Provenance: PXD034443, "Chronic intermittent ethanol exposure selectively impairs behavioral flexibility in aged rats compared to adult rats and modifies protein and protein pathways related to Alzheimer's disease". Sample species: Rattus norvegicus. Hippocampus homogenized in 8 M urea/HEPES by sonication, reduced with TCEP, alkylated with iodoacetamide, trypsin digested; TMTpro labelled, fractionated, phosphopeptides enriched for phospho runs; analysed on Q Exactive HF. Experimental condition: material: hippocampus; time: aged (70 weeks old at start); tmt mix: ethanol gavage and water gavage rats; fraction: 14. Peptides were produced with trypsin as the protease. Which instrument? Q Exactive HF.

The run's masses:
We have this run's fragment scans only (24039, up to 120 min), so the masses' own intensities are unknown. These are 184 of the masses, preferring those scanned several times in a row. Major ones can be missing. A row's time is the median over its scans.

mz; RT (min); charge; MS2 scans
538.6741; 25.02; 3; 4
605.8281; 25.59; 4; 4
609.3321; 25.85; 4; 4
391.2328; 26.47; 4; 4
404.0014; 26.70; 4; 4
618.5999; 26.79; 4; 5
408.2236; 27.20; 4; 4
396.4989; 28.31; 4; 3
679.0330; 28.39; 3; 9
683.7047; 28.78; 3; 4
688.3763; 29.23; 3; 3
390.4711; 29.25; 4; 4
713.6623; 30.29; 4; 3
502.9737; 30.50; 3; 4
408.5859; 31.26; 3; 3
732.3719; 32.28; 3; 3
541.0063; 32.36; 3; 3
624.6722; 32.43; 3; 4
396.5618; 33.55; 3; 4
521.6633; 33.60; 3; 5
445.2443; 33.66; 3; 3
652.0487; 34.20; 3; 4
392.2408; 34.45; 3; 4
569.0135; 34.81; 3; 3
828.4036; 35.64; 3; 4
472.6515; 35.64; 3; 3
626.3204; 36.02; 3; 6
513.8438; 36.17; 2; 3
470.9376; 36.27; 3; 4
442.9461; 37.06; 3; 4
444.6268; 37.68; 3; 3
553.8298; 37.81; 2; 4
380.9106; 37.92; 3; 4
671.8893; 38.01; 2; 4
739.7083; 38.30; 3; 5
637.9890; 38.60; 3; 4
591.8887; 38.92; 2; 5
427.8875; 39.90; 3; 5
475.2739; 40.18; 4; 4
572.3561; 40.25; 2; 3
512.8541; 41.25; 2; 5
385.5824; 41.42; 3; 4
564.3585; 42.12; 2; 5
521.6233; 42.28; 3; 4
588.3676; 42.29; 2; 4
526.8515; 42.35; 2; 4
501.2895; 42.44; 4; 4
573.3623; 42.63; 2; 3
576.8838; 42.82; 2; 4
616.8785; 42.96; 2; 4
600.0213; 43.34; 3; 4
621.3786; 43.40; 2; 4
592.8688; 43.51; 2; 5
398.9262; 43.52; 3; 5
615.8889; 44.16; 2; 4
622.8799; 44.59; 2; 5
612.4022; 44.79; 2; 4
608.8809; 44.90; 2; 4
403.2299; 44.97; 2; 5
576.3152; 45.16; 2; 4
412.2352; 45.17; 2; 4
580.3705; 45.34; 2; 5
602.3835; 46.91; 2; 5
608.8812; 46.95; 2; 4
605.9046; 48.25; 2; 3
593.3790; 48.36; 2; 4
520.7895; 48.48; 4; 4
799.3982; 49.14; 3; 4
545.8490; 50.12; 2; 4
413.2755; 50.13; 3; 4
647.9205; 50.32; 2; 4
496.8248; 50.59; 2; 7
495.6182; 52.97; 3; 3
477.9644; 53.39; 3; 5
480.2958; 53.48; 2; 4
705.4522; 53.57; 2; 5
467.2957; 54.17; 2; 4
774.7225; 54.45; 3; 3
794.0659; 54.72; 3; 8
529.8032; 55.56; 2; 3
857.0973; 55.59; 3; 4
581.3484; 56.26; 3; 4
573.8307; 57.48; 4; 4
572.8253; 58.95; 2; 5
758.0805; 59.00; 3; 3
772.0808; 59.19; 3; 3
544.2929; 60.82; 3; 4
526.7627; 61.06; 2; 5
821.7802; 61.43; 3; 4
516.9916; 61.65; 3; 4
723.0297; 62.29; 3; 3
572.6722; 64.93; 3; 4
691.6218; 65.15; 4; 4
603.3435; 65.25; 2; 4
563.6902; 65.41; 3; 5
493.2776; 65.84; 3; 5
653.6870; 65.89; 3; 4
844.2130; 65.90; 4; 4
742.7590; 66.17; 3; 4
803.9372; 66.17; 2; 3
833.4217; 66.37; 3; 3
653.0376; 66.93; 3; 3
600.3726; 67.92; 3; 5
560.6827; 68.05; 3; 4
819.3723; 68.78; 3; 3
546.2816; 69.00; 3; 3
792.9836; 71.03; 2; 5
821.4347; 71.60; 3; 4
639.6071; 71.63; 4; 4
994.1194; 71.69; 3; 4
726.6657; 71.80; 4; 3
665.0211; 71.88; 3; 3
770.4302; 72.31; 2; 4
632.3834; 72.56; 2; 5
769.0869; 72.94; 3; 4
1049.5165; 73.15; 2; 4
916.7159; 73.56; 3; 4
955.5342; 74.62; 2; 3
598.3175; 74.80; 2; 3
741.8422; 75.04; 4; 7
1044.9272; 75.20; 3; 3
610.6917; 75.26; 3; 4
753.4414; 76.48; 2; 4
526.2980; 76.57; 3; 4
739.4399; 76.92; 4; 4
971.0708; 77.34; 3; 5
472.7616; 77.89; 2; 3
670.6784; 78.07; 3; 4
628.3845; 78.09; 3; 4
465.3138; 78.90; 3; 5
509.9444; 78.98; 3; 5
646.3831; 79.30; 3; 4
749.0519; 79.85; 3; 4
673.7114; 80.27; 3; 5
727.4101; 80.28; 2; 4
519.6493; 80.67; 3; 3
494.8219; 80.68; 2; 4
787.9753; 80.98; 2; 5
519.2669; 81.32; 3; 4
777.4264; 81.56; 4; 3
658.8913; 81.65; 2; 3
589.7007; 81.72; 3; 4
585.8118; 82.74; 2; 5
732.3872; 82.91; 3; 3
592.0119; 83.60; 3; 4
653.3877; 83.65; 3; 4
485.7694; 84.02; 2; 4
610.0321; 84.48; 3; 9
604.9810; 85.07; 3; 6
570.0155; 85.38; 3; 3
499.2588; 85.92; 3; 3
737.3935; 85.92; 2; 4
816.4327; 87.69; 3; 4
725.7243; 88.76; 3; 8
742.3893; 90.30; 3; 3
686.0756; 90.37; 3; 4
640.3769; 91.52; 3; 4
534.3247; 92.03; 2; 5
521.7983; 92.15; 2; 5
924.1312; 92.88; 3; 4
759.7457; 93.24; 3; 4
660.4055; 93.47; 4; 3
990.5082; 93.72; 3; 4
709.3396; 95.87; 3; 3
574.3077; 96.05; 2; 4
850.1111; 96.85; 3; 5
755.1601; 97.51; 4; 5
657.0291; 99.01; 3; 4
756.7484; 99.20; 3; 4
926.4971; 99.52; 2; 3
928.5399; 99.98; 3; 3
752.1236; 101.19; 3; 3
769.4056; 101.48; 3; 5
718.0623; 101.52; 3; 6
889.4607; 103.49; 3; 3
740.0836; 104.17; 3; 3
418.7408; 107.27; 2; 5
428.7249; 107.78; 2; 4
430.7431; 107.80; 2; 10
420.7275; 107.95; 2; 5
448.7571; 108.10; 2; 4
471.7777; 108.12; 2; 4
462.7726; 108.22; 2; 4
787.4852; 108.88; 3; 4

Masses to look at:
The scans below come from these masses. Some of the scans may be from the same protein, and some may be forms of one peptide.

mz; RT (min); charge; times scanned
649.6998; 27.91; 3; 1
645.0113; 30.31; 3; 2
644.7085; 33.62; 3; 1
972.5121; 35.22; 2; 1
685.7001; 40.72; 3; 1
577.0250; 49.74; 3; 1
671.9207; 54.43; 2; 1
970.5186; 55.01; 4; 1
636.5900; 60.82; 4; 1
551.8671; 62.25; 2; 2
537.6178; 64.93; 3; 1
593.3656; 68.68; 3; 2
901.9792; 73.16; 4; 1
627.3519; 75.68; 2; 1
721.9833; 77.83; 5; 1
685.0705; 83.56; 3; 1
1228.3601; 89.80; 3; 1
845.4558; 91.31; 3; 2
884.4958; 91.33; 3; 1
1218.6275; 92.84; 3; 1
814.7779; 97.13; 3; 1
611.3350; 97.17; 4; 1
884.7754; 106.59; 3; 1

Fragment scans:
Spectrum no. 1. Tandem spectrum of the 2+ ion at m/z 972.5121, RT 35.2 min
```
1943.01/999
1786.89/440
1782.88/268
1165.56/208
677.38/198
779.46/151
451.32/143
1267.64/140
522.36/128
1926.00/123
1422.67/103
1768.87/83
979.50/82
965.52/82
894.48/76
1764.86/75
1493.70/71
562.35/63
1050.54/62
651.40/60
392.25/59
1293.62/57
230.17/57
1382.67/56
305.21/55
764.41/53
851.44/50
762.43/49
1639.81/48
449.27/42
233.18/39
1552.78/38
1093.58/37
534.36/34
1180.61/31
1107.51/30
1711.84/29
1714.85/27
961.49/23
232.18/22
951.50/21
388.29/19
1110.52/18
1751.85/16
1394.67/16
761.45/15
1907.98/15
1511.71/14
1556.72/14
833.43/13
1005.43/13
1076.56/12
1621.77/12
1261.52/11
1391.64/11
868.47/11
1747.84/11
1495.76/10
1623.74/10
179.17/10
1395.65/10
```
Top candidate: [TMTpro]-SGIDSSQADQEAK[TMTpro]
ID confidence: 0.99
From: Ubiquitin-conjugating enzyme E2, J1 (Ube2j1, A0A8I6A9S4)
Fragment annotation: intact tag = 305.21, b1 = 392.25, b2 = 449.27, y1 = 451.32, y2 = 522.36, a3 = 534.36, b3 = 562.35, y3 = 651.40, b4 = 677.38, y4-H2O = 761.45, y4-NH3 = 762.43, b5 = 764.41, y4 = 779.46, b6-H2O = 833.43, b6 = 851.44, y5 = 894.48, a7 = 951.50, b7-H2O = 961.49, y6 = 965.52, b7 = 979.50, b8 = 1050.54, y7-NH3 = 1076.56, y7 = 1093.58, b9 = 1165.56, y8 = 1180.61, y9 = 1267.64, b10 = 1293.62, y10 = 1382.67, a11 = 1394.67, b11 = 1422.67, b12 = 1493.70, y11 = 1495.76, y12 = 1552.78

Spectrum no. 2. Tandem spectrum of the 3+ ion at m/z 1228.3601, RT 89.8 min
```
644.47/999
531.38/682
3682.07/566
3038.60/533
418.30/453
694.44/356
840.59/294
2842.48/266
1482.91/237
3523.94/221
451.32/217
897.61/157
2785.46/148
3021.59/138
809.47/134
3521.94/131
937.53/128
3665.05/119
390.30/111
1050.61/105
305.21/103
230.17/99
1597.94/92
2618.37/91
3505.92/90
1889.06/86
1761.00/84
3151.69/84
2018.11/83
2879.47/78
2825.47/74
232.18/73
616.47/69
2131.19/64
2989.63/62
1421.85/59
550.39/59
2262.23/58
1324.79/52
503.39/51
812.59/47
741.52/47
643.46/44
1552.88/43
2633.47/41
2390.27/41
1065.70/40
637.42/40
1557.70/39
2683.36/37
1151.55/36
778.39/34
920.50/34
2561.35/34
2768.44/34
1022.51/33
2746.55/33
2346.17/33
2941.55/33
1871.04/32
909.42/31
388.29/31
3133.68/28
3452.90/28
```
Top candidate: [TMTpro]-LILPVGPAGGNQMLEQYDK[TMTpro]LQDGSVK[TMTpro]
ID confidence: 0.99
From: Protein-L-isoaspartate(D-aspartate) O-methyltransferase (Pcmt1, P22062)
Fragment annotation: intact tag = 305.21, a1 = 390.30, b1 = 418.30, y1 = 451.32, a2 = 503.39, b2 = 531.38, y2 = 550.39, a3 = 616.47, y3 = 637.42, b3 = 644.47, y4 = 694.44, b4 = 741.52, y5 = 809.47, a5 = 812.59, b5 = 840.59, b6 = 897.61, y6-NH3 = 920.50, y6 = 937.53, y7 = 1050.61, b8 = 1065.70, b12 = 1421.85, y8 = 1482.91, b13 = 1552.88, y9 = 1597.94, y10 = 1761.00, y11-H2O = 1871.04, y11 = 1889.06, y12 = 2018.11, y13 = 2131.19, y14 = 2262.23, y15 = 2390.27, y17 = 2561.35, y18 = 2618.37, b19 = 2633.47, b20 = 2746.55, y20-H2O = 2768.44, y21-H2O = 2825.47, b22 = 2989.63, y23-H2O = 3021.59, b24 = 3133.68

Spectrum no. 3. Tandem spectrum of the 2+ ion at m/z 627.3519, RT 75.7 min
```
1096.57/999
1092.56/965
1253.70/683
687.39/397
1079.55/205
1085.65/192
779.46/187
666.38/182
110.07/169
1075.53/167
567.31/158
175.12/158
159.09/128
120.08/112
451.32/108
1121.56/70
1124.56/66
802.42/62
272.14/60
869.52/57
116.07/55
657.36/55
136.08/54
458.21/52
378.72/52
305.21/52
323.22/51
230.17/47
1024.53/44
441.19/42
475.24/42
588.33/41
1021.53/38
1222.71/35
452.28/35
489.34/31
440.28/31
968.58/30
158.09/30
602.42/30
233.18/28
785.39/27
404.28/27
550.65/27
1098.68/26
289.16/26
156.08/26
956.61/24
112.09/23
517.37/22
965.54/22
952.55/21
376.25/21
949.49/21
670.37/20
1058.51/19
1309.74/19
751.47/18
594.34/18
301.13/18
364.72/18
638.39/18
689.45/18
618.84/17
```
Top candidate: [TMTpro]-FDVIWNR
ID confidence: 0.99
From: ATP synthase mitochondrial F1 complex assembly factor 1 (Predicted), isoform CRA_a (Atpaf1, A6JZ48)
Fragment annotation: imm R-NH3 = 112.09, imm F = 120.08, y1-NH3 = 158.09, imm W = 159.09, y1 = 175.12, y2-NH3 = 272.14, y2 = 289.16, intact tag = 305.21, b1 = 452.28, y3-NH3 = 458.21, y3 = 475.24, b2 = 567.31, y4 = 588.33, precursor-NH3²⁺ = 618.84, a3 = 638.39, b3 = 666.38, y5-NH3 = 670.37, y5 = 687.39, a4 = 751.47, b4 = 779.46, y6-NH3 = 785.39, y6 = 802.42, b5 = 965.54, precursor = 1253.70

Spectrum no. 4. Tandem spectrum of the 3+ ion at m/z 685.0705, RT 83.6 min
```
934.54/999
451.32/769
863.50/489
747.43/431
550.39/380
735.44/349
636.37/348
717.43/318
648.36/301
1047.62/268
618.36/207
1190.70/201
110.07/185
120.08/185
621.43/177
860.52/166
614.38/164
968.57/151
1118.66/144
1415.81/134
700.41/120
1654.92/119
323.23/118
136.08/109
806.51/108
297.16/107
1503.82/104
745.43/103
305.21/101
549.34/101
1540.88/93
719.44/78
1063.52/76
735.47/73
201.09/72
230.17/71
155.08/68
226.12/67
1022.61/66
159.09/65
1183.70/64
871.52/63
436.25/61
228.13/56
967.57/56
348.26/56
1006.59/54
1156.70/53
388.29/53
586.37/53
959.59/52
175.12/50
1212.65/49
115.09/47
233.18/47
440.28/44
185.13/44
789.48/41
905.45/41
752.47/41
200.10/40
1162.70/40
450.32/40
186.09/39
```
Top candidate: [TMTpro]-MLSVQALAEANAVK[TMTpro]
ID confidence: 0.99
From: Pleckstrin homology domain containing A6 (Plekha6, A0ABK0LTE9)
Fragment annotation: AL internal = 185.13, AN internal = 186.09, QA internal = 200.10, AE internal = 201.09, VQ internal = 228.13, intact tag = 305.21, b1 = 436.25, y1 = 451.32, b2 = 549.34, y2 = 550.39, b3-H2O = 618.36, y3 = 621.43, b3 = 636.37, y11-H2O²⁺ = 700.41, b4-H2O = 717.43, b4 = 735.44, y4 = 735.47, y5-NH3 = 789.48, y5 = 806.51, b5 = 863.50, b6 = 934.54, y7 = 1006.59, b7 = 1047.62, b8 = 1118.66, y9 = 1190.70, b12 = 1503.82

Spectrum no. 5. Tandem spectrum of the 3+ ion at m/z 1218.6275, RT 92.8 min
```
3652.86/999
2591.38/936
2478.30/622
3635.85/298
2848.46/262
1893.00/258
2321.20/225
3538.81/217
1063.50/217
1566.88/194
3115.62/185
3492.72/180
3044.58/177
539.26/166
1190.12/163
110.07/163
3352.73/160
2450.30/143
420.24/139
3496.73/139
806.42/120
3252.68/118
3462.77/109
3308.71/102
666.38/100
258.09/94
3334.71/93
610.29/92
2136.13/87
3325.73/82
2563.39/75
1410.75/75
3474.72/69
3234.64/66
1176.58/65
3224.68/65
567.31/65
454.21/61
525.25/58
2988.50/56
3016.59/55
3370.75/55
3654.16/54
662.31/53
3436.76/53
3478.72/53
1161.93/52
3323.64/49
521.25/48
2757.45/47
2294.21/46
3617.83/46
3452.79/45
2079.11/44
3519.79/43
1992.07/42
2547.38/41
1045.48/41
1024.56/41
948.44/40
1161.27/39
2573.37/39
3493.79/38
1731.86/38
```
Top candidate: [TMTpro]-DFVGTTVSSVLRPGGDVSGWGVLPC[Carbamidomethyl]PVAHTQGP
ID confidence: 0.99
From: LHFPL tetraspan subfamily member 4 protein (Lhfpl4, Q7TSY2)
Fragment annotation: imm H = 110.07, PC[Carbamidomethyl] internal = 258.09, b1 = 420.24, PC[Carbamidomethyl]PV internal = 454.21, y5-H2O = 521.25, PC[Carbamidomethyl]PVA internal = 525.25, y5 = 539.26, b2 = 567.31, y6 = 610.29, PC[Carbamidomethyl]PVAH internal = 662.31, b3 = 666.38, y8 = 806.42, y9-H2O = 948.44, b7 = 1024.56, y10-H2O = 1045.48, y10 = 1063.50, y11 = 1176.58, b21²⁺ = 1190.12, b12 = 1566.88, b16 = 1893.00, b17 = 1992.07, b18 = 2079.11, b19 = 2136.13, a22 = 2450.30, b22 = 2478.30, a23 = 2563.39, b23-H2O = 2573.37, b23 = 2591.38, b25 = 2848.46, y30 = 2988.50, a27 = 3016.59, b27 = 3044.58, b28 = 3115.62, a29 = 3224.68, y32 = 3234.64, b29 = 3252.68, b32 = 3538.81

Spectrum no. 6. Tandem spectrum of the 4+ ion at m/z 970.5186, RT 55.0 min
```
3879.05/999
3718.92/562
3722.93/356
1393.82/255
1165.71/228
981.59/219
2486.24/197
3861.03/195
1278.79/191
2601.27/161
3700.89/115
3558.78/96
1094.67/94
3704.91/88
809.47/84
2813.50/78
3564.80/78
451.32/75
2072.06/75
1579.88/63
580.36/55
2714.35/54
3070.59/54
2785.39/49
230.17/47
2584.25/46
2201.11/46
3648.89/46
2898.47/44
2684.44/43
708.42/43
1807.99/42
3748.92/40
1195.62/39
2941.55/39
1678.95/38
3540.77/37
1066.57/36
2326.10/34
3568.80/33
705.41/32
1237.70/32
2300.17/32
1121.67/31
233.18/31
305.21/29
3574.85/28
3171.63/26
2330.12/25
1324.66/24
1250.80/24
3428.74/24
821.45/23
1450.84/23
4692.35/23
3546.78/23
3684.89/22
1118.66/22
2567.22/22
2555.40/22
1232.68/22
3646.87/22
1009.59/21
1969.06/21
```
Top candidate: [TMTpro]-K[TMTpro]EDIAIN[Deamidated]GEVEGK[TMTpro]EEEEQETQEK[TMTpro]
ID confidence: 0.99
From: Neurofilament medium polypeptide (Nefm, P12839)
Fragment annotation: intact tag = 305.21, y1 = 451.32, y2 = 580.36, y3 = 708.42, y4 = 809.47, b3 = 981.59, y6 = 1066.57, b4 = 1094.67, b5 = 1165.71, y7 = 1195.62, a6 = 1250.80, b6 = 1278.79, y8 = 1324.66, b7 = 1393.82, b8 = 1450.84, b9 = 1579.88, b10 = 1678.95, b11 = 1807.99, y12 = 2072.06, y13 = 2201.11, y14 = 2300.17, y16 = 2486.24, b15 = 2555.40, y17-NH3 = 2584.25, y17 = 2601.27, b16 = 2684.44, y18 = 2714.35, y19 = 2785.39, b17 = 2813.50, y20 = 2898.47, b18 = 2941.55, b19 = 3070.59, b20 = 3171.63, b22 = 3428.74, precursor = 3879.05

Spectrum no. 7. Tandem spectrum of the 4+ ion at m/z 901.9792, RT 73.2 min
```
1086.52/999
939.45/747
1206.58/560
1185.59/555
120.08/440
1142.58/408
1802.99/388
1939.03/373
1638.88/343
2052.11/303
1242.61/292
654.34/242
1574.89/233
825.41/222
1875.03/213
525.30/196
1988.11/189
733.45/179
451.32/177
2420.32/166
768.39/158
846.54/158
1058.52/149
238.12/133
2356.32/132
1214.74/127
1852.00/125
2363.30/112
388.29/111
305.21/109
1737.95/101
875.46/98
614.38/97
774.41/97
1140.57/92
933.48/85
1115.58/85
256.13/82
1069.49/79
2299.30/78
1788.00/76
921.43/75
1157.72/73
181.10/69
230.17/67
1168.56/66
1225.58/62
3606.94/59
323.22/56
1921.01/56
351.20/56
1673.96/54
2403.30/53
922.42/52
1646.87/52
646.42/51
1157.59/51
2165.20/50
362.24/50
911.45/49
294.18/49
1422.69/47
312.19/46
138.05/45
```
Top candidate: [TMTpro]-GYENGNFVGPTIISNVK[TMTpro]PSM[Oxidation]TC[Carbamidomethyl]YK[TMTpro]
ID confidence: 0.99
From: Methylmalonate-semialdehyde/malonate-semialdehyde dehydrogenase [acylating], mitochondrial (Aldh6a1, Q02253)
Fragment annotation: imm F = 120.08, GPT-H2O internal = 238.12, GPT internal = 256.13, PTI-H2O internal = 294.18, intact tag = 305.21, PTI internal = 312.19, b1 = 362.24, y1 = 451.32, b2 = 525.30, y2 = 614.38, NVK[TMTpro] internal = 646.42, b3 = 654.34, SNVK[TMTpro] internal = 733.45, b4 = 768.39, y3 = 774.41, b5 = 825.41, y4 = 875.46, a6 = 911.45, b6-H2O = 921.43, b6-NH3 = 922.42, b6 = 939.45, a7 = 1058.52, b7-NH3 = 1069.49, b7 = 1086.52, y7-CH4SO = 1142.58, a8 = 1157.59, b8-NH3 = 1168.56, b8 = 1185.59, y7 = 1206.58, b9-NH3 = 1225.58, b9 = 1242.61, b11-H2O = 1422.69, y8-CH4SO = 1574.89, y8 = 1638.88, y9-CH4SO = 1673.96, y9 = 1737.95, y10-CH4SO = 1788.00, y10 = 1852.00, y11-CH4SO = 1875.03, y11-H2O = 1921.01, y11 = 1939.03, y12-CH4SO = 1988.11, y12 = 2052.11, y13 = 2165.20, y15-CH4SO = 2299.30, y16-CH4SO = 2356.32, y15 = 2363.30, y16-NH3 = 2403.30, y16 = 2420.32

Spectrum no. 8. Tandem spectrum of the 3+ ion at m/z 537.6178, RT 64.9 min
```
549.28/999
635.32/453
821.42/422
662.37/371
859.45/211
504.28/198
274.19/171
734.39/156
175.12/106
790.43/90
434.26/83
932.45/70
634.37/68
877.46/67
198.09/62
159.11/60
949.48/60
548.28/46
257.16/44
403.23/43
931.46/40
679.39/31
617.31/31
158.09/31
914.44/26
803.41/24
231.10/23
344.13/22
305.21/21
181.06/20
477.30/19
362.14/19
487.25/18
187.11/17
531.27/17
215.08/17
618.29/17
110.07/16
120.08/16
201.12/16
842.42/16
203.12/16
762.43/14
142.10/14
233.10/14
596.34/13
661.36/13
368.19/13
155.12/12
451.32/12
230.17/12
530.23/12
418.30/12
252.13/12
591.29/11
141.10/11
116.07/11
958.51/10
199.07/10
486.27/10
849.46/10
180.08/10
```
Top candidate: [TMTpro]-EDIQSVMTEVR
ID confidence: 0.99
From: Coatomer subunit beta (Copb1, P23514)
Fragment annotation: y1-NH3 = 158.09, SV-CO internal = 159.11, y1 = 175.12, SV internal = 187.11, MT-H2O internal = 215.08, TE internal = 231.10, MT internal = 233.10, y2-NH3 = 257.16, y2 = 274.19, intact tag = 305.21, MTE-H2O internal = 344.13, MTE internal = 362.14, y3 = 403.23, b1 = 434.26, y4-H2O = 486.27, y4-NH3 = 487.25, y4 = 504.28, b2-H2O = 531.27, b2 = 549.28, y5-H2O = 617.31, y5-NH3 = 618.29, a3 = 634.37, y5 = 635.32, b3 = 662.37, y6 = 734.39, a4 = 762.43, b4 = 790.43, y7-H2O = 803.41, y7 = 821.42, a5 = 849.46, b5-H2O = 859.45, b5 = 877.46, y8-H2O = 931.46, y8-NH3 = 932.45, y8 = 949.48, b6-H2O = 958.51

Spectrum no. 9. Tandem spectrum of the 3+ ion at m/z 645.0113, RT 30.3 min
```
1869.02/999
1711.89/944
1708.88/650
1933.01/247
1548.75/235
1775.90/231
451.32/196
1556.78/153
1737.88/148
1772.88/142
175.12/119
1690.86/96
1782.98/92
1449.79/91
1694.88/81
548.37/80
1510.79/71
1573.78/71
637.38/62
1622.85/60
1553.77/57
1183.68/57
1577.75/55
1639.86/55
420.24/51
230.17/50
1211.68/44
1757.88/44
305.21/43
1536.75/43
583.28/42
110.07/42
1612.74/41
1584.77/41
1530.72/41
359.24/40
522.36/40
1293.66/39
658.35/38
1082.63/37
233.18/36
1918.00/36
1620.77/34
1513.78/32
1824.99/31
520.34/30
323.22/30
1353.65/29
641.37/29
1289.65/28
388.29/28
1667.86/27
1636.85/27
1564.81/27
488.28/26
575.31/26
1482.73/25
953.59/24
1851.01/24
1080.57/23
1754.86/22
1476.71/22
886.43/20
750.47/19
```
Top candidate: [TMTpro]-DTK[TMTpro]EEM[Oxidation]SELAR
ID confidence: 0.90
From: Unconventional myosin-XVIIIa (Myo18a, D3ZFD0)
Fragment annotation: y1 = 175.12, intact tag = 305.21, y3 = 359.24, b1 = 420.24, y4 = 488.28, y5 = 575.31, y6-CH4SO = 658.35, b3 = 953.59, b4 = 1082.63, a5 = 1183.68, b5 = 1211.68, y10-CH4SO = 1449.79, b8-CH4SO = 1510.79, y10 = 1513.78, b8-H2O = 1556.78, precursor = 1933.01

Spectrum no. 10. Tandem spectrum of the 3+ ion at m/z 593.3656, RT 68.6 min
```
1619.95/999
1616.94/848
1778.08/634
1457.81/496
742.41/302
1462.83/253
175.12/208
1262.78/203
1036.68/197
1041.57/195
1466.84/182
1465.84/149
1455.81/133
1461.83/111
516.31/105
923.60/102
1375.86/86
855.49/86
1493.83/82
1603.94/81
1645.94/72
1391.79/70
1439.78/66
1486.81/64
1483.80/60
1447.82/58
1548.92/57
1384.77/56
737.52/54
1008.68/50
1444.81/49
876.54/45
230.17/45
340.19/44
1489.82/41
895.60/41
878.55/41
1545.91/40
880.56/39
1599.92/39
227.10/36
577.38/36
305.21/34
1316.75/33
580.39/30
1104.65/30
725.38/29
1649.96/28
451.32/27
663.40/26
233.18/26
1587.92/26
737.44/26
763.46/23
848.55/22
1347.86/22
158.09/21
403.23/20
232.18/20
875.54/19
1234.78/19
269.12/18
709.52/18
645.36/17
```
Top candidate: [TMTpro]-K[TMTpro]WLPELVER
ID confidence: 0.99
From: Methylmalonate-semialdehyde/malonate-semialdehyde dehydrogenase [acylating], mitochondrial (Aldh6a1, Q02253)
Fragment annotation: y1-NH3 = 158.09, y1 = 175.12, intact tag = 305.21, LPE internal = 340.19, y3 = 403.23, y4 = 516.31, y5 = 645.36, a1 = 709.52, y6-NH3 = 725.38, b1 = 737.52, y6 = 742.41, y7 = 855.49, a2 = 895.60, b2 = 923.60, a3 = 1008.68, b3 = 1036.68, y8 = 1041.57, a5 = 1234.78, b5 = 1262.78, a6 = 1347.86, b6 = 1375.86, precursor = 1778.08

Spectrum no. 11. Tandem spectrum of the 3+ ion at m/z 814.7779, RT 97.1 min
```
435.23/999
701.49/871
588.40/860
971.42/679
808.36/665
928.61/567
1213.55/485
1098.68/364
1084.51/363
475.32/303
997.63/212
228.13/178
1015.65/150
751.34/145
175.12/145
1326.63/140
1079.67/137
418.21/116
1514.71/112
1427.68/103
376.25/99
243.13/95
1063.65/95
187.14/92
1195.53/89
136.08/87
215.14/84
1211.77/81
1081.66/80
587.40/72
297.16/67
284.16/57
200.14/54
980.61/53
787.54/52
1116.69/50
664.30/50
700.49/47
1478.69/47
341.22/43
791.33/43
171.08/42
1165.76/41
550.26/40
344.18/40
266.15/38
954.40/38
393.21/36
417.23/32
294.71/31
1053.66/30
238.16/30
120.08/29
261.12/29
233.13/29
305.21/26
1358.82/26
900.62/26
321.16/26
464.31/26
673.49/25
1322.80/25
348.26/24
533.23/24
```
Top candidate: [TMTpro]-AVLLNLSTIELYGSNDPYR
ID confidence: 0.99
From: Syntaxin-binding protein 5 (Stxbp5, Q9WU70)
Fragment annotation: imm Y = 136.08, y1 = 175.12, TI-CO internal = 187.14, LN-CO internal = 200.14, TI internal = 215.14, LN internal = 228.13, PY-CO internal = 233.13, IE internal = 243.13, PY internal = 261.12, intact tag = 305.21, y2-NH3 = 321.16, LLN internal = 341.22, TIE internal = 344.18, a1 = 348.26, b1 = 376.25, y3-H2O = 417.23, y3-NH3 = 418.21, y3 = 435.23, b2 = 475.32, y4-NH3 = 533.23, y4 = 550.26, b3 = 588.40, y5 = 664.30, a4 = 673.49, b4 = 701.49, y6 = 751.34, y7-NH3 = 791.33, y7 = 808.36, a6 = 900.62, b6 = 928.61, y8-NH3 = 954.40, y8 = 971.42, b7-H2O = 997.63, b7 = 1015.65, y9 = 1084.51, b8-H2O = 1098.68, b8 = 1116.69, y10-H2O = 1195.53, b9-H2O = 1211.77, y10 = 1213.55, y11 = 1326.63, b10 = 1358.82, y12 = 1427.68, y13 = 1514.71

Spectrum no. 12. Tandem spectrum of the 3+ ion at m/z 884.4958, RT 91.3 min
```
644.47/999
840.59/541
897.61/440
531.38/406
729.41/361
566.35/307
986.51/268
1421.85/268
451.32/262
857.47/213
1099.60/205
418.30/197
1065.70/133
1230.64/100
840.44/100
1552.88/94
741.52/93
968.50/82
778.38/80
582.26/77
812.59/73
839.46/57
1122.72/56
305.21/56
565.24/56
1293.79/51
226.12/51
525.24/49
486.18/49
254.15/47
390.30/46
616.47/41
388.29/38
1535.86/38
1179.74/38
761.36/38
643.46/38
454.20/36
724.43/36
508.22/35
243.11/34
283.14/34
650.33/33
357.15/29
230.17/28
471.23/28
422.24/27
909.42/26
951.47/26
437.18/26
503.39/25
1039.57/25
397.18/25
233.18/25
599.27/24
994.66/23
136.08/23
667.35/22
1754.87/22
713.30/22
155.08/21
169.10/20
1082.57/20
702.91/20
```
Against scan 2, the neutral mass is about 1031.59 Da lighter. The peaks in common include that scan's b3, b4, b5, b6, b8, b12, b13 and y1. Moved by the same mass: that scan's y9 to 566.35 (y2 here), y10 to 729.41 (y3 here), y11 to 857.47 (y4 here), y12 to 986.51 (y5 here), y13 to 1099.60 (y6 here).
Top candidate: [TMTpro]-LILPVGPAGGNQMLEQYDK[TMTpro]
ID confidence: 0.99
From: Protein-L-isoaspartate(D-aspartate) O-methyltransferase (Pcmt1, P22062)
Fragment annotation: imm Y = 136.08, GP internal = 155.08, PA internal = 169.10, GPA internal = 226.12, NQ internal = 243.11, PVG internal = 254.15, GPAG internal = 283.14, intact tag = 305.21, GGNQ internal = 357.15, a1 = 390.30, PAGGN internal = 397.18, b1 = 418.30, PVGPA internal = 422.24, y1 = 451.32, a2 = 503.39, PAGGNQ internal = 525.24, b2 = 531.38, y2 = 566.35, a3 = 616.47, b3 = 644.47, y3 = 729.41, b4 = 741.52, a5 = 812.59, y4-H2O = 839.46, y4-NH3 = 840.44, b5 = 840.59, y4 = 857.47, b6 = 897.61, y5-H2O = 968.50, y5 = 986.51, b7 = 994.66, b8 = 1065.70, y6-NH3 = 1082.57, y6 = 1099.60, b9 = 1122.72, b10 = 1179.74, y7 = 1230.64, b11 = 1293.79, b12 = 1421.85, b13-NH3 = 1535.86, b13 = 1552.88, y13 = 1754.87

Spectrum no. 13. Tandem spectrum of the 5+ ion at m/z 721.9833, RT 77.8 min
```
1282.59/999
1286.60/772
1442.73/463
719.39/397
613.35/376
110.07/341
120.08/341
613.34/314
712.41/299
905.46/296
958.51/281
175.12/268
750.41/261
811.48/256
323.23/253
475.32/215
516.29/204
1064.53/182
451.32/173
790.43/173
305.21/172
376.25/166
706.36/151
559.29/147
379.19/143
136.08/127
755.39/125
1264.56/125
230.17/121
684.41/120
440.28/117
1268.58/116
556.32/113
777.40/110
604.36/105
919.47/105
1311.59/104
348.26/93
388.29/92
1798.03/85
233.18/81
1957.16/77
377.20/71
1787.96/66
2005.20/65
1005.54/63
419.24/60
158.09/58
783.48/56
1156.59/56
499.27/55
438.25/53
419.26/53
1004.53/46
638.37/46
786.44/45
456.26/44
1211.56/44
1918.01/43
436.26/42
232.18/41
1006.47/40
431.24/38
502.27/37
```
Top candidate: [TMTpro]-NHGVVM[Oxidation]PDANK[TMTpro]EN[Deamidated]TLNQLVGAAFGAAGQR selected as M+1
ID confidence: 0.30
Also possible: [TMTpro]-NHGVVM[Oxidation]PDANK[TMTpro]ENTLN[Deamidated]QLVGAAFGAAGQR selected as M+1 (0.30); [TMTpro]-NHGVVM[Oxidation]PDAN[Deamidated]K[TMTpro]ENTLNQLVGAAFGAAGQR selected as M+1 (0.20); [TMTpro]-NHGVVM[Oxidation]PDANK[TMTpro]ENTLNQLVGAAFGAAGQR selected as M+2 (0.05); another sequence or form (0.15)
From: Methylmalonate-semialdehyde/malonate-semialdehyde dehydrogenase [acylating], mitochondrial (Aldh6a1, Q02253)
Fragment annotation (first sequence): imm H = 110.07, imm F = 120.08, y1-NH3 = 158.09, y1 = 175.12, intact tag = 305.21, b1 = 419.26, y4 = 431.24, y5 = 502.27, b2 = 556.32, y6 = 559.29, b3 = 613.34, a4 = 684.41, y7 = 706.36, b4 = 712.41, y8 = 777.40, a5 = 783.48, b5 = 811.48, y10 = 905.46, b6 = 958.51, y11 = 1004.53, b11 = 1787.96

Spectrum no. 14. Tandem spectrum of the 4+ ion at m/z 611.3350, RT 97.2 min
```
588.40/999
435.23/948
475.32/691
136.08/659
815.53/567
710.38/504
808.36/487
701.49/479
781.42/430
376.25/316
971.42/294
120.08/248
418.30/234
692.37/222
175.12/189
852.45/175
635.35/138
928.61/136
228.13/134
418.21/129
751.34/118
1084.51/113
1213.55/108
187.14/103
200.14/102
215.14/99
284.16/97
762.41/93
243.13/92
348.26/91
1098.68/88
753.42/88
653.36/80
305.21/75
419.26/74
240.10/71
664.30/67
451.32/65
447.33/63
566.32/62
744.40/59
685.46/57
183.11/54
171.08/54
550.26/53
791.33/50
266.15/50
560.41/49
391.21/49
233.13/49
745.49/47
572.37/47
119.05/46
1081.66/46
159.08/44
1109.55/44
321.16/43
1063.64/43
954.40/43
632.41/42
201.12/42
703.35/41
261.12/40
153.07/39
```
The same neutral mass as scan 11, at another charge and at about the same time. Recurring here: that scan's y3, y4, y5, y6, y7, y8, y9 and y10.
Top candidate: [TMTpro]-AVLLNLSTIELYGSNDPYR
ID confidence: 0.99
From: Syntaxin-binding protein 5 (Stxbp5, Q9WU70)
Fragment annotation: imm Y = 136.08, y1 = 175.12, LS-H2O internal = 183.11, TI-CO internal = 187.14, LN-CO internal = 200.14, LS internal = 201.12, TI internal = 215.14, LN internal = 228.13, PY-CO internal = 233.13, IE internal = 243.13, PY internal = 261.12, intact tag = 305.21, y2-NH3 = 321.16, a1 = 348.26, b1 = 376.25, y3-NH3 = 418.21, y3 = 435.23, a2 = 447.33, b2 = 475.32, y4 = 550.26, a3 = 560.41, b3 = 588.40, y5 = 664.30, b4 = 701.49, y6 = 751.34, y7-NH3 = 791.33, y7 = 808.36, b5 = 815.53, b6 = 928.61, y8-NH3 = 954.40, y8 = 971.42, y9 = 1084.51, b8-H2O = 1098.68, y10 = 1213.55

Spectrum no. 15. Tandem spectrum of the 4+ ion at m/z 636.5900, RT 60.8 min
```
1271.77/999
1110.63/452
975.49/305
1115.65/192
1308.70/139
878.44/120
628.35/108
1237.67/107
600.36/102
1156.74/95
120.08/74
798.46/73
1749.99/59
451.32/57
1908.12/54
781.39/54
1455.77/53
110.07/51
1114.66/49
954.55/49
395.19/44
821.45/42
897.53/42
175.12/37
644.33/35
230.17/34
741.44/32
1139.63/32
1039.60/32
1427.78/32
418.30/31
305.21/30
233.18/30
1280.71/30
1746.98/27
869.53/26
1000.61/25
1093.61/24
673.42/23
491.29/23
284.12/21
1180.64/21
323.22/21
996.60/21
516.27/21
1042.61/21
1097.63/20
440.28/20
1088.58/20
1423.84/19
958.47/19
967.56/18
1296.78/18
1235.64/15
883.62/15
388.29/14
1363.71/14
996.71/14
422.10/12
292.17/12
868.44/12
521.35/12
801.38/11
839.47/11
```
Top candidate: [TMTpro]-WHLGVGPEGAFLPPHQGFHR
ID confidence: 0.99
From: Arylsulfatase A (Arsa, F7FF93)
Fragment annotation: imm H = 110.07, imm F = 120.08, y1 = 175.12, GPE internal = 284.12, intact tag = 305.21, b1 = 491.29, y4 = 516.27, a2 = 600.36, b2 = 628.35, y5 = 644.33, b3 = 741.44, y6 = 781.39, b4 = 798.46, a5 = 869.53, y7 = 878.44, b5 = 897.53, b6 = 954.55, y8-NH3 = 958.47, y8 = 975.49, y9 = 1088.58, b8 = 1180.64, y10 = 1235.64, b9 = 1237.67, a10 = 1280.71, b10 = 1308.70, y12 = 1363.71, a11 = 1427.78, b11 = 1455.77

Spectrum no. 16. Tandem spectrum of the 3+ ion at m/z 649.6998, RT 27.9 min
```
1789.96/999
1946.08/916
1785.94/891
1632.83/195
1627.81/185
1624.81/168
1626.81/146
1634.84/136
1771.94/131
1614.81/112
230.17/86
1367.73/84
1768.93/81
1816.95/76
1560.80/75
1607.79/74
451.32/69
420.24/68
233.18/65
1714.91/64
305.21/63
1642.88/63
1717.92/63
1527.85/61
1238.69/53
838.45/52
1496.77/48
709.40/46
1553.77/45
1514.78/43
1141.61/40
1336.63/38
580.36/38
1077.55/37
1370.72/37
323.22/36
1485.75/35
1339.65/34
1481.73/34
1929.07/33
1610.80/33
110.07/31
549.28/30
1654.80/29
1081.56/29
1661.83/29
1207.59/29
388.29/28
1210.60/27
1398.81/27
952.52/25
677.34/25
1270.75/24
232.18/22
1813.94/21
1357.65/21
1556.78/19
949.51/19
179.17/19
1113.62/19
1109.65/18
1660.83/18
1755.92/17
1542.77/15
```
Top candidate: [TMTpro]-DEQK[TMTpro]EEEK[TMTpro]
ID confidence: 0.90
From: Neurofilament medium polypeptide (Nefm, P12839)
Fragment annotation: intact tag = 305.21, b1 = 420.24, y1 = 451.32, b2 = 549.28, y2 = 580.36, b3 = 677.34, y3 = 709.40, y4 = 838.45, b4 = 1109.65, b5 = 1238.69, y5 = 1270.75, b6 = 1367.73, y6 = 1398.81, b7 = 1496.77, y7 = 1527.85

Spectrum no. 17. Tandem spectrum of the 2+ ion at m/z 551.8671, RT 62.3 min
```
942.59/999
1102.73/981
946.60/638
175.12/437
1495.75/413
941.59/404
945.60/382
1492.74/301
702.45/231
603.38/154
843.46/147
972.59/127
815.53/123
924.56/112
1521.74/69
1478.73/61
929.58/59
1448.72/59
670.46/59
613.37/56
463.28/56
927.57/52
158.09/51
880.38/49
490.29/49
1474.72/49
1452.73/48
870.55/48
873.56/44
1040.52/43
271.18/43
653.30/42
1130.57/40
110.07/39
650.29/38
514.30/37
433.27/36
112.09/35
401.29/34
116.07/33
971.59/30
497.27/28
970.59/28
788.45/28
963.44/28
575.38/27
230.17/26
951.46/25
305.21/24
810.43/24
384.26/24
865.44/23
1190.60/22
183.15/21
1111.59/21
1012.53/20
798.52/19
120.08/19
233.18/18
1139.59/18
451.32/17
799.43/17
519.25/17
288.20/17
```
Top candidate: [TMTpro]-QGLVLLR
ID confidence: 0.99
From: Protein FAM234B (Fam234b, D3ZWJ9)
Fragment annotation: imm R-NH3 = 112.09, y1-NH3 = 158.09, y1 = 175.12, y2-NH3 = 271.18, y2 = 288.20, intact tag = 305.21, y3-NH3 = 384.26, y3 = 401.29, b1 = 433.27, b2 = 490.29, a3 = 575.38, b3 = 603.38, y6 = 670.46, b4 = 702.45, b5 = 815.53, precursor = 1102.73

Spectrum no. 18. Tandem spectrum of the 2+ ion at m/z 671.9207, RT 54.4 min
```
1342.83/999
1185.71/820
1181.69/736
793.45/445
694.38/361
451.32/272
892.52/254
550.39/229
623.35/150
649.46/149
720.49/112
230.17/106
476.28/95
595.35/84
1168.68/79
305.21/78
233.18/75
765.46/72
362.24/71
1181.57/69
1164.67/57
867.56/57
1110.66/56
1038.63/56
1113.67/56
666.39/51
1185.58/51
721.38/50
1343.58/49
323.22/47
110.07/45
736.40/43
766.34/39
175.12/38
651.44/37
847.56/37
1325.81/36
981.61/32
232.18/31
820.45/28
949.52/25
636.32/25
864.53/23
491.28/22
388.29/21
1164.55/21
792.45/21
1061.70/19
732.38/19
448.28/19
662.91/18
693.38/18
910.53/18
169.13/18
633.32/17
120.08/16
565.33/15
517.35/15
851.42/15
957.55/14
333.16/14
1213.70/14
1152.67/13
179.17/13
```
Top candidate: [TMTpro]-GNFAVVK[TMTpro]
ID confidence: 0.99
From: Serine/threonine-protein kinase SIK3 (Sik3, M0RD40) (or a close relative)
Fragment annotation: imm F = 120.08, intact tag = 305.21, NFA internal = 333.16, b1 = 362.24, a2 = 448.28, y1 = 451.32, b2 = 476.28, y2 = 550.39, a3 = 595.35, b3 = 623.35, y3 = 649.46, precursor-H2O²⁺ = 662.91, a4 = 666.39, b4 = 694.38, y4 = 720.49, a5 = 765.46, b5 = 793.45, a6 = 864.53, y5 = 867.56, b6 = 892.52, y6 = 981.61, precursor = 1342.83

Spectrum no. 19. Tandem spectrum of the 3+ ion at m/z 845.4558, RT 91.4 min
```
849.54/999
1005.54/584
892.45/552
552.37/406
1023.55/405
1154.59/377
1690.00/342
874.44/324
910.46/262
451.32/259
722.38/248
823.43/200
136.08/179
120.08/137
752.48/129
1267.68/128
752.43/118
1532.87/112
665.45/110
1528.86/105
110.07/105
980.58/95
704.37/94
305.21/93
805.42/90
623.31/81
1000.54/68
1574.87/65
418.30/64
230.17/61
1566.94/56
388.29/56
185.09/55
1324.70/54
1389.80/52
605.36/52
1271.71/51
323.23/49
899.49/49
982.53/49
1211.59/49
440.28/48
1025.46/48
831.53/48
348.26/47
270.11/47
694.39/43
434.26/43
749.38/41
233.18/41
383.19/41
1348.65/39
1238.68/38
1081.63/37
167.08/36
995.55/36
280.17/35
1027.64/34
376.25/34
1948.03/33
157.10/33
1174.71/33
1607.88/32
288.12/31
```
Top candidate: [TMTpro]-AC[Carbamidomethyl]SVTSLMLGETMPSITK[TMTpro]
ID confidence: 0.99
From: Methylmalonate-semialdehyde/malonate-semialdehyde dehydrogenase [acylating], mitochondrial (Aldh6a1, Q02253)
Fragment annotation: PS-CO internal = 157.10, PS-H2O internal = 167.08, PS internal = 185.09, GET-H2O internal = 270.11, GET internal = 288.12, intact tag = 305.21, a1 = 348.26, b1 = 376.25, y1 = 451.32, y2 = 552.37, b3 = 623.31, y3 = 665.45, a4 = 694.39, b4-H2O = 704.37, b4 = 722.38, y4 = 752.48, b5-H2O = 805.42, b5 = 823.43, y5-H2O = 831.53, y5 = 849.54, b6-H2O = 892.45, b6 = 910.46, y6 = 980.58, a7 = 995.55, b7-H2O = 1005.54, b7 = 1023.55, y7 = 1081.63, b8 = 1154.59, b9 = 1267.68, b10 = 1324.70, y12-NH3 = 1607.88

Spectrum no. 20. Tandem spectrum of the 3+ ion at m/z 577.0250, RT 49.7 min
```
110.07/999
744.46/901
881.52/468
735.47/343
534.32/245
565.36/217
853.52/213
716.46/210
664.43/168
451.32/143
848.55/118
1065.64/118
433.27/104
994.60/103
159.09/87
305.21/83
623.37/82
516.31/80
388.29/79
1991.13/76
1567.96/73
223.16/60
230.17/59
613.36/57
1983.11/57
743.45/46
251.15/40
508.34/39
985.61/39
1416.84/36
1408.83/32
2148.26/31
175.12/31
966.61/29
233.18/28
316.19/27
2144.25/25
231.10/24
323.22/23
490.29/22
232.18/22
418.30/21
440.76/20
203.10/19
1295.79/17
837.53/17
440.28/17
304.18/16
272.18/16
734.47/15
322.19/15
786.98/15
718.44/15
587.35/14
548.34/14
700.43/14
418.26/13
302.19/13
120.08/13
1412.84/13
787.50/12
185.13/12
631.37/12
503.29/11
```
Top candidate: [TMTpro]-QTPLHIAVNK[TMTpro]
ID confidence: 0.99
From: E3 ubiquitin-protein ligase MIB1 (Mib1, D3ZUV2)
Fragment annotation: imm H = 110.07, IA internal = 185.13, LH-CO internal = 223.16, LH internal = 251.15, intact tag = 305.21, HIA internal = 322.19, b1 = 433.27, y1 = 451.32, b2-H2O = 516.31, b2 = 534.32, y2-NH3 = 548.34, y2 = 565.36, b3-H2O = 613.36, b3 = 631.37, y3 = 664.43, a4 = 716.46, y4-NH3 = 718.44, y4 = 735.47, b4 = 744.46, y5 = 848.55, a5 = 853.52, b5 = 881.52, a6 = 966.61, y6 = 985.61, b6 = 994.60, b7 = 1065.64

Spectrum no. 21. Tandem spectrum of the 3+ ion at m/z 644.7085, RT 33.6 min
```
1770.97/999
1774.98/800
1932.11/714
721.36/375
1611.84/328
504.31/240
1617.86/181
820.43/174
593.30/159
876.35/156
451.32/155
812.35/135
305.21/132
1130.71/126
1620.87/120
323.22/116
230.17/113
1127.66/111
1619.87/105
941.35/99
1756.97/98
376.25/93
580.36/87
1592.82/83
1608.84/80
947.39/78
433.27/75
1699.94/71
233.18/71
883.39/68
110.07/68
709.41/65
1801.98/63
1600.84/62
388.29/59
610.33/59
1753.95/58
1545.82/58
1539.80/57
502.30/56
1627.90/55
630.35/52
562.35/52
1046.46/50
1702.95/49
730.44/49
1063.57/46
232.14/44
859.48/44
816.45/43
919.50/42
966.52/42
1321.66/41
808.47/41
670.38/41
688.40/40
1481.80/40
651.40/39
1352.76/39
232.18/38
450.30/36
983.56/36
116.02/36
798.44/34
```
Top candidate: [TMTpro]-EEEK[TMTpro]VEEK[TMTpro]
ID confidence: 0.90
From: Neurofilament medium polypeptide (Nefm, P12839)
Fragment annotation: intact tag = 305.21, y1 = 451.32, y2-H2O = 562.35, y2 = 580.36, y3 = 709.41, y4 = 808.47, b6 = 1352.76, b7 = 1481.80, precursor = 1932.11

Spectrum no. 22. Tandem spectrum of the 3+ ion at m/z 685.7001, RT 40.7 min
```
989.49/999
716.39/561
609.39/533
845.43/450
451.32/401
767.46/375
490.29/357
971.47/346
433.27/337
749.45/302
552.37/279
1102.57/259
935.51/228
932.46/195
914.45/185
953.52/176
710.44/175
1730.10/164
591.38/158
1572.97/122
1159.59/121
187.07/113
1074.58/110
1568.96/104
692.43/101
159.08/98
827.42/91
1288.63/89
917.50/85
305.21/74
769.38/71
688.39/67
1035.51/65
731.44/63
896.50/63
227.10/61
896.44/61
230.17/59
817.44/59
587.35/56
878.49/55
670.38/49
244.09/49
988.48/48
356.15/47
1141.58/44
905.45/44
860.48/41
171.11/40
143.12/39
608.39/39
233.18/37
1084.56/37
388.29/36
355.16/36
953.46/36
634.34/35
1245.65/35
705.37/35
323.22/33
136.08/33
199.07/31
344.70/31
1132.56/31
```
Top candidate: [TMTpro]-QGPEESGLGEGTGTK[TMTpro]
ID confidence: 0.99
From: Unconventional myosin-XVIIIa (Myo18a, D3ZFD0)
Fragment annotation: GL-CO internal = 143.12, GT internal = 159.08, GL internal = 171.11, GE internal = 187.07, PE internal = 227.10, GEG internal = 244.09, intact tag = 305.21, PEE internal = 356.15, b1 = 433.27, y1 = 451.32, b2 = 490.29, y2 = 552.37, b3 = 587.35, y3-H2O = 591.38, y3 = 609.39, a4 = 688.39, y4-H2O = 692.43, y4 = 710.44, b4 = 716.39, y5-H2O = 749.45, y5 = 767.46, a5 = 817.44, b5-H2O = 827.42, b5 = 845.43, y6-H2O = 878.49, y6 = 896.50, b6-H2O = 914.45, b6 = 932.46, y7-H2O = 935.51, y7 = 953.52, b7-H2O = 971.47, b7 = 989.49, a8 = 1074.58, b8-H2O = 1084.56, b8 = 1102.57, b9-H2O = 1141.58, b9 = 1159.59, b10 = 1288.63

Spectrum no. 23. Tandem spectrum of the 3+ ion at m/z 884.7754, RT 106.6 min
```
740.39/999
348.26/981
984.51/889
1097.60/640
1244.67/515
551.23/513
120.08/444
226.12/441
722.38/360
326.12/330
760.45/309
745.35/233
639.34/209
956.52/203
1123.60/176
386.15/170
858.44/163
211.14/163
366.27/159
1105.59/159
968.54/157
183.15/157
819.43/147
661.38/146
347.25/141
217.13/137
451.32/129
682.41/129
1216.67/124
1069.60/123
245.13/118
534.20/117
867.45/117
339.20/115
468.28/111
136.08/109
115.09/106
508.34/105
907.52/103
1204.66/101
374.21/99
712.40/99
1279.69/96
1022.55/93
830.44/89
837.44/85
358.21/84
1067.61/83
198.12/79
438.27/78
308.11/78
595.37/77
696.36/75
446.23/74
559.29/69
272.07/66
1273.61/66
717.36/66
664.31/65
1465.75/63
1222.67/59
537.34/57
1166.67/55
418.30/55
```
Top candidate: [TMTpro]-YGNTPFLFPLYGQGELPQC[Carbamidomethyl]F
ID confidence: 0.99
From: Rab proteins geranylgeranyltransferase component A (Chm, G3V607)
Fragment annotation: imm F = 120.08, imm Y = 136.08, PL-CO internal = 183.15, PQ-CO internal = 198.12, PL internal = 211.14, PF-CO internal = 217.13, PQ internal = 226.12, PF internal = 245.13, y2-H2O = 308.11, y2 = 326.12, LPQ internal = 339.20, PFL internal = 358.21, PLY internal = 374.21, PQC[Carbamidomethyl] internal = 386.15, b1 = 468.28, y4-NH3 = 534.20, y4 = 551.23, PLYGQ internal = 559.29, b3 = 639.34, y5 = 664.31, a4 = 712.40, b4-H2O = 722.38, b4 = 740.39, b5-H2O = 819.43, b5 = 837.44, a6 = 956.52, b6 = 984.51, a7 = 1069.60, b7 = 1097.60, a8 = 1216.67, b8 = 1244.67

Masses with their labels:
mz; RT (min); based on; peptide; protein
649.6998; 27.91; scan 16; [TMTpro]-DEQK[TMTpro]EEEK[TMTpro]; Nefm
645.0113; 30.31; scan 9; [TMTpro]-DTK[TMTpro]EEM[Oxidation]SELAR; Myo18a
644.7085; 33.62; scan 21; [TMTpro]-EEEK[TMTpro]VEEK[TMTpro]; Nefm
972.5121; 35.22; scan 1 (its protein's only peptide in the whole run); [TMTpro]-SGIDSSQADQEAK[TMTpro]; Ube2j1 (rests on one peptide)
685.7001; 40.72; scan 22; [TMTpro]-QGPEESGLGEGTGTK[TMTpro]; Myo18a
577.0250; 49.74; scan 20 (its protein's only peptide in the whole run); [TMTpro]-QTPLHIAVNK[TMTpro]; Mib1 (rests on one peptide)
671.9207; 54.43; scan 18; [TMTpro]-GNFAVVK[TMTpro]; Sik3 (or a close relative)
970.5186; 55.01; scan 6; [TMTpro]-K[TMTpro]EDIAIN[Deamidated]GEVEGK[TMTpro]EEEEQETQEK[TMTpro]; Nefm
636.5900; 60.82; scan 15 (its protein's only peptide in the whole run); [TMTpro]-WHLGVGPEGAFLPPHQGFHR; Arsa (rests on one peptide)
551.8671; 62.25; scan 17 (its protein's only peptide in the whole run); [TMTpro]-QGLVLLR; Fam234b (rests on one peptide)
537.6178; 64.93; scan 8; [TMTpro]-EDIQSVMTEVR; Copb1
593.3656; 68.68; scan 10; [TMTpro]-K[TMTpro]WLPELVER; Aldh6a1
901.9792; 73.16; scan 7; [TMTpro]-GYENGNFVGPTIISNVK[TMTpro]PSM[Oxidation]TC[Carbamidomethyl]YK[TMTpro]; Aldh6a1
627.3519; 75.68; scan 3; [TMTpro]-FDVIWNR; Atpaf1
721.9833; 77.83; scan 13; [TMTpro]-NHGVVM[Oxidation]PDANK[TMTpro]EN[Deamidated]TLNQLVGAAFGAAGQR selected as M+1 (uncertain); Aldh6a1
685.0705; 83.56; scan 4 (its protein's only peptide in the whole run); [TMTpro]-MLSVQALAEANAVK[TMTpro]; Plekha6 (rests on one peptide)
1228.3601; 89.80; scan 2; [TMTpro]-LILPVGPAGGNQMLEQYDK[TMTpro]LQDGSVK[TMTpro]; Pcmt1
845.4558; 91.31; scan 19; [TMTpro]-AC[Carbamidomethyl]SVTSLMLGETMPSITK[TMTpro]; Aldh6a1
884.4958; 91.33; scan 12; [TMTpro]-LILPVGPAGGNQMLEQYDK[TMTpro]; Pcmt1
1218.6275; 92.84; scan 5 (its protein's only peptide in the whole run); [TMTpro]-DFVGTTVSSVLRPGGDVSGWGVLPC[Carbamidomethyl]PVAHTQGP; Lhfpl4 (rests on one peptide)
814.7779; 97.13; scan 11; [TMTpro]-AVLLNLSTIELYGSNDPYR; Stxbp5
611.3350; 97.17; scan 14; [TMTpro]-AVLLNLSTIELYGSNDPYR; Stxbp5
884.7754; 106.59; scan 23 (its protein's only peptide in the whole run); [TMTpro]-YGNTPFLFPLYGQGELPQC[Carbamidomethyl]F; Chm (rests on one peptide)

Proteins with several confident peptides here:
- Scans 2 and 12: 2 peptides of Protein-L-isoaspartate(D-aspartate) O-methyltransferase (Pcmt1, P22062). These scans cover residues 179-204 of its 227 residues.
- Scans 6, 16 and 21: 3 peptides of Neurofilament medium polypeptide (Nefm, P12839). These scans cover residues 625-636 and 727-749 of its 846 residues.
- Scans 7, 10, 13 and 19: 4 peptides of Methylmalonate-semialdehyde/malonate-semialdehyde dehydrogenase [acylating], mitochondrial (Aldh6a1, Q02253). These scans cover residues 148-165, 288-316, 331-339 and 392-415 of its 535 residues.
- Scans 9 and 22: 2 peptides of Unconventional myosin-XVIIIa (Myo18a, D3ZFD0). These scans cover residues 731-745 and 1872-1882 of its 2044 residues.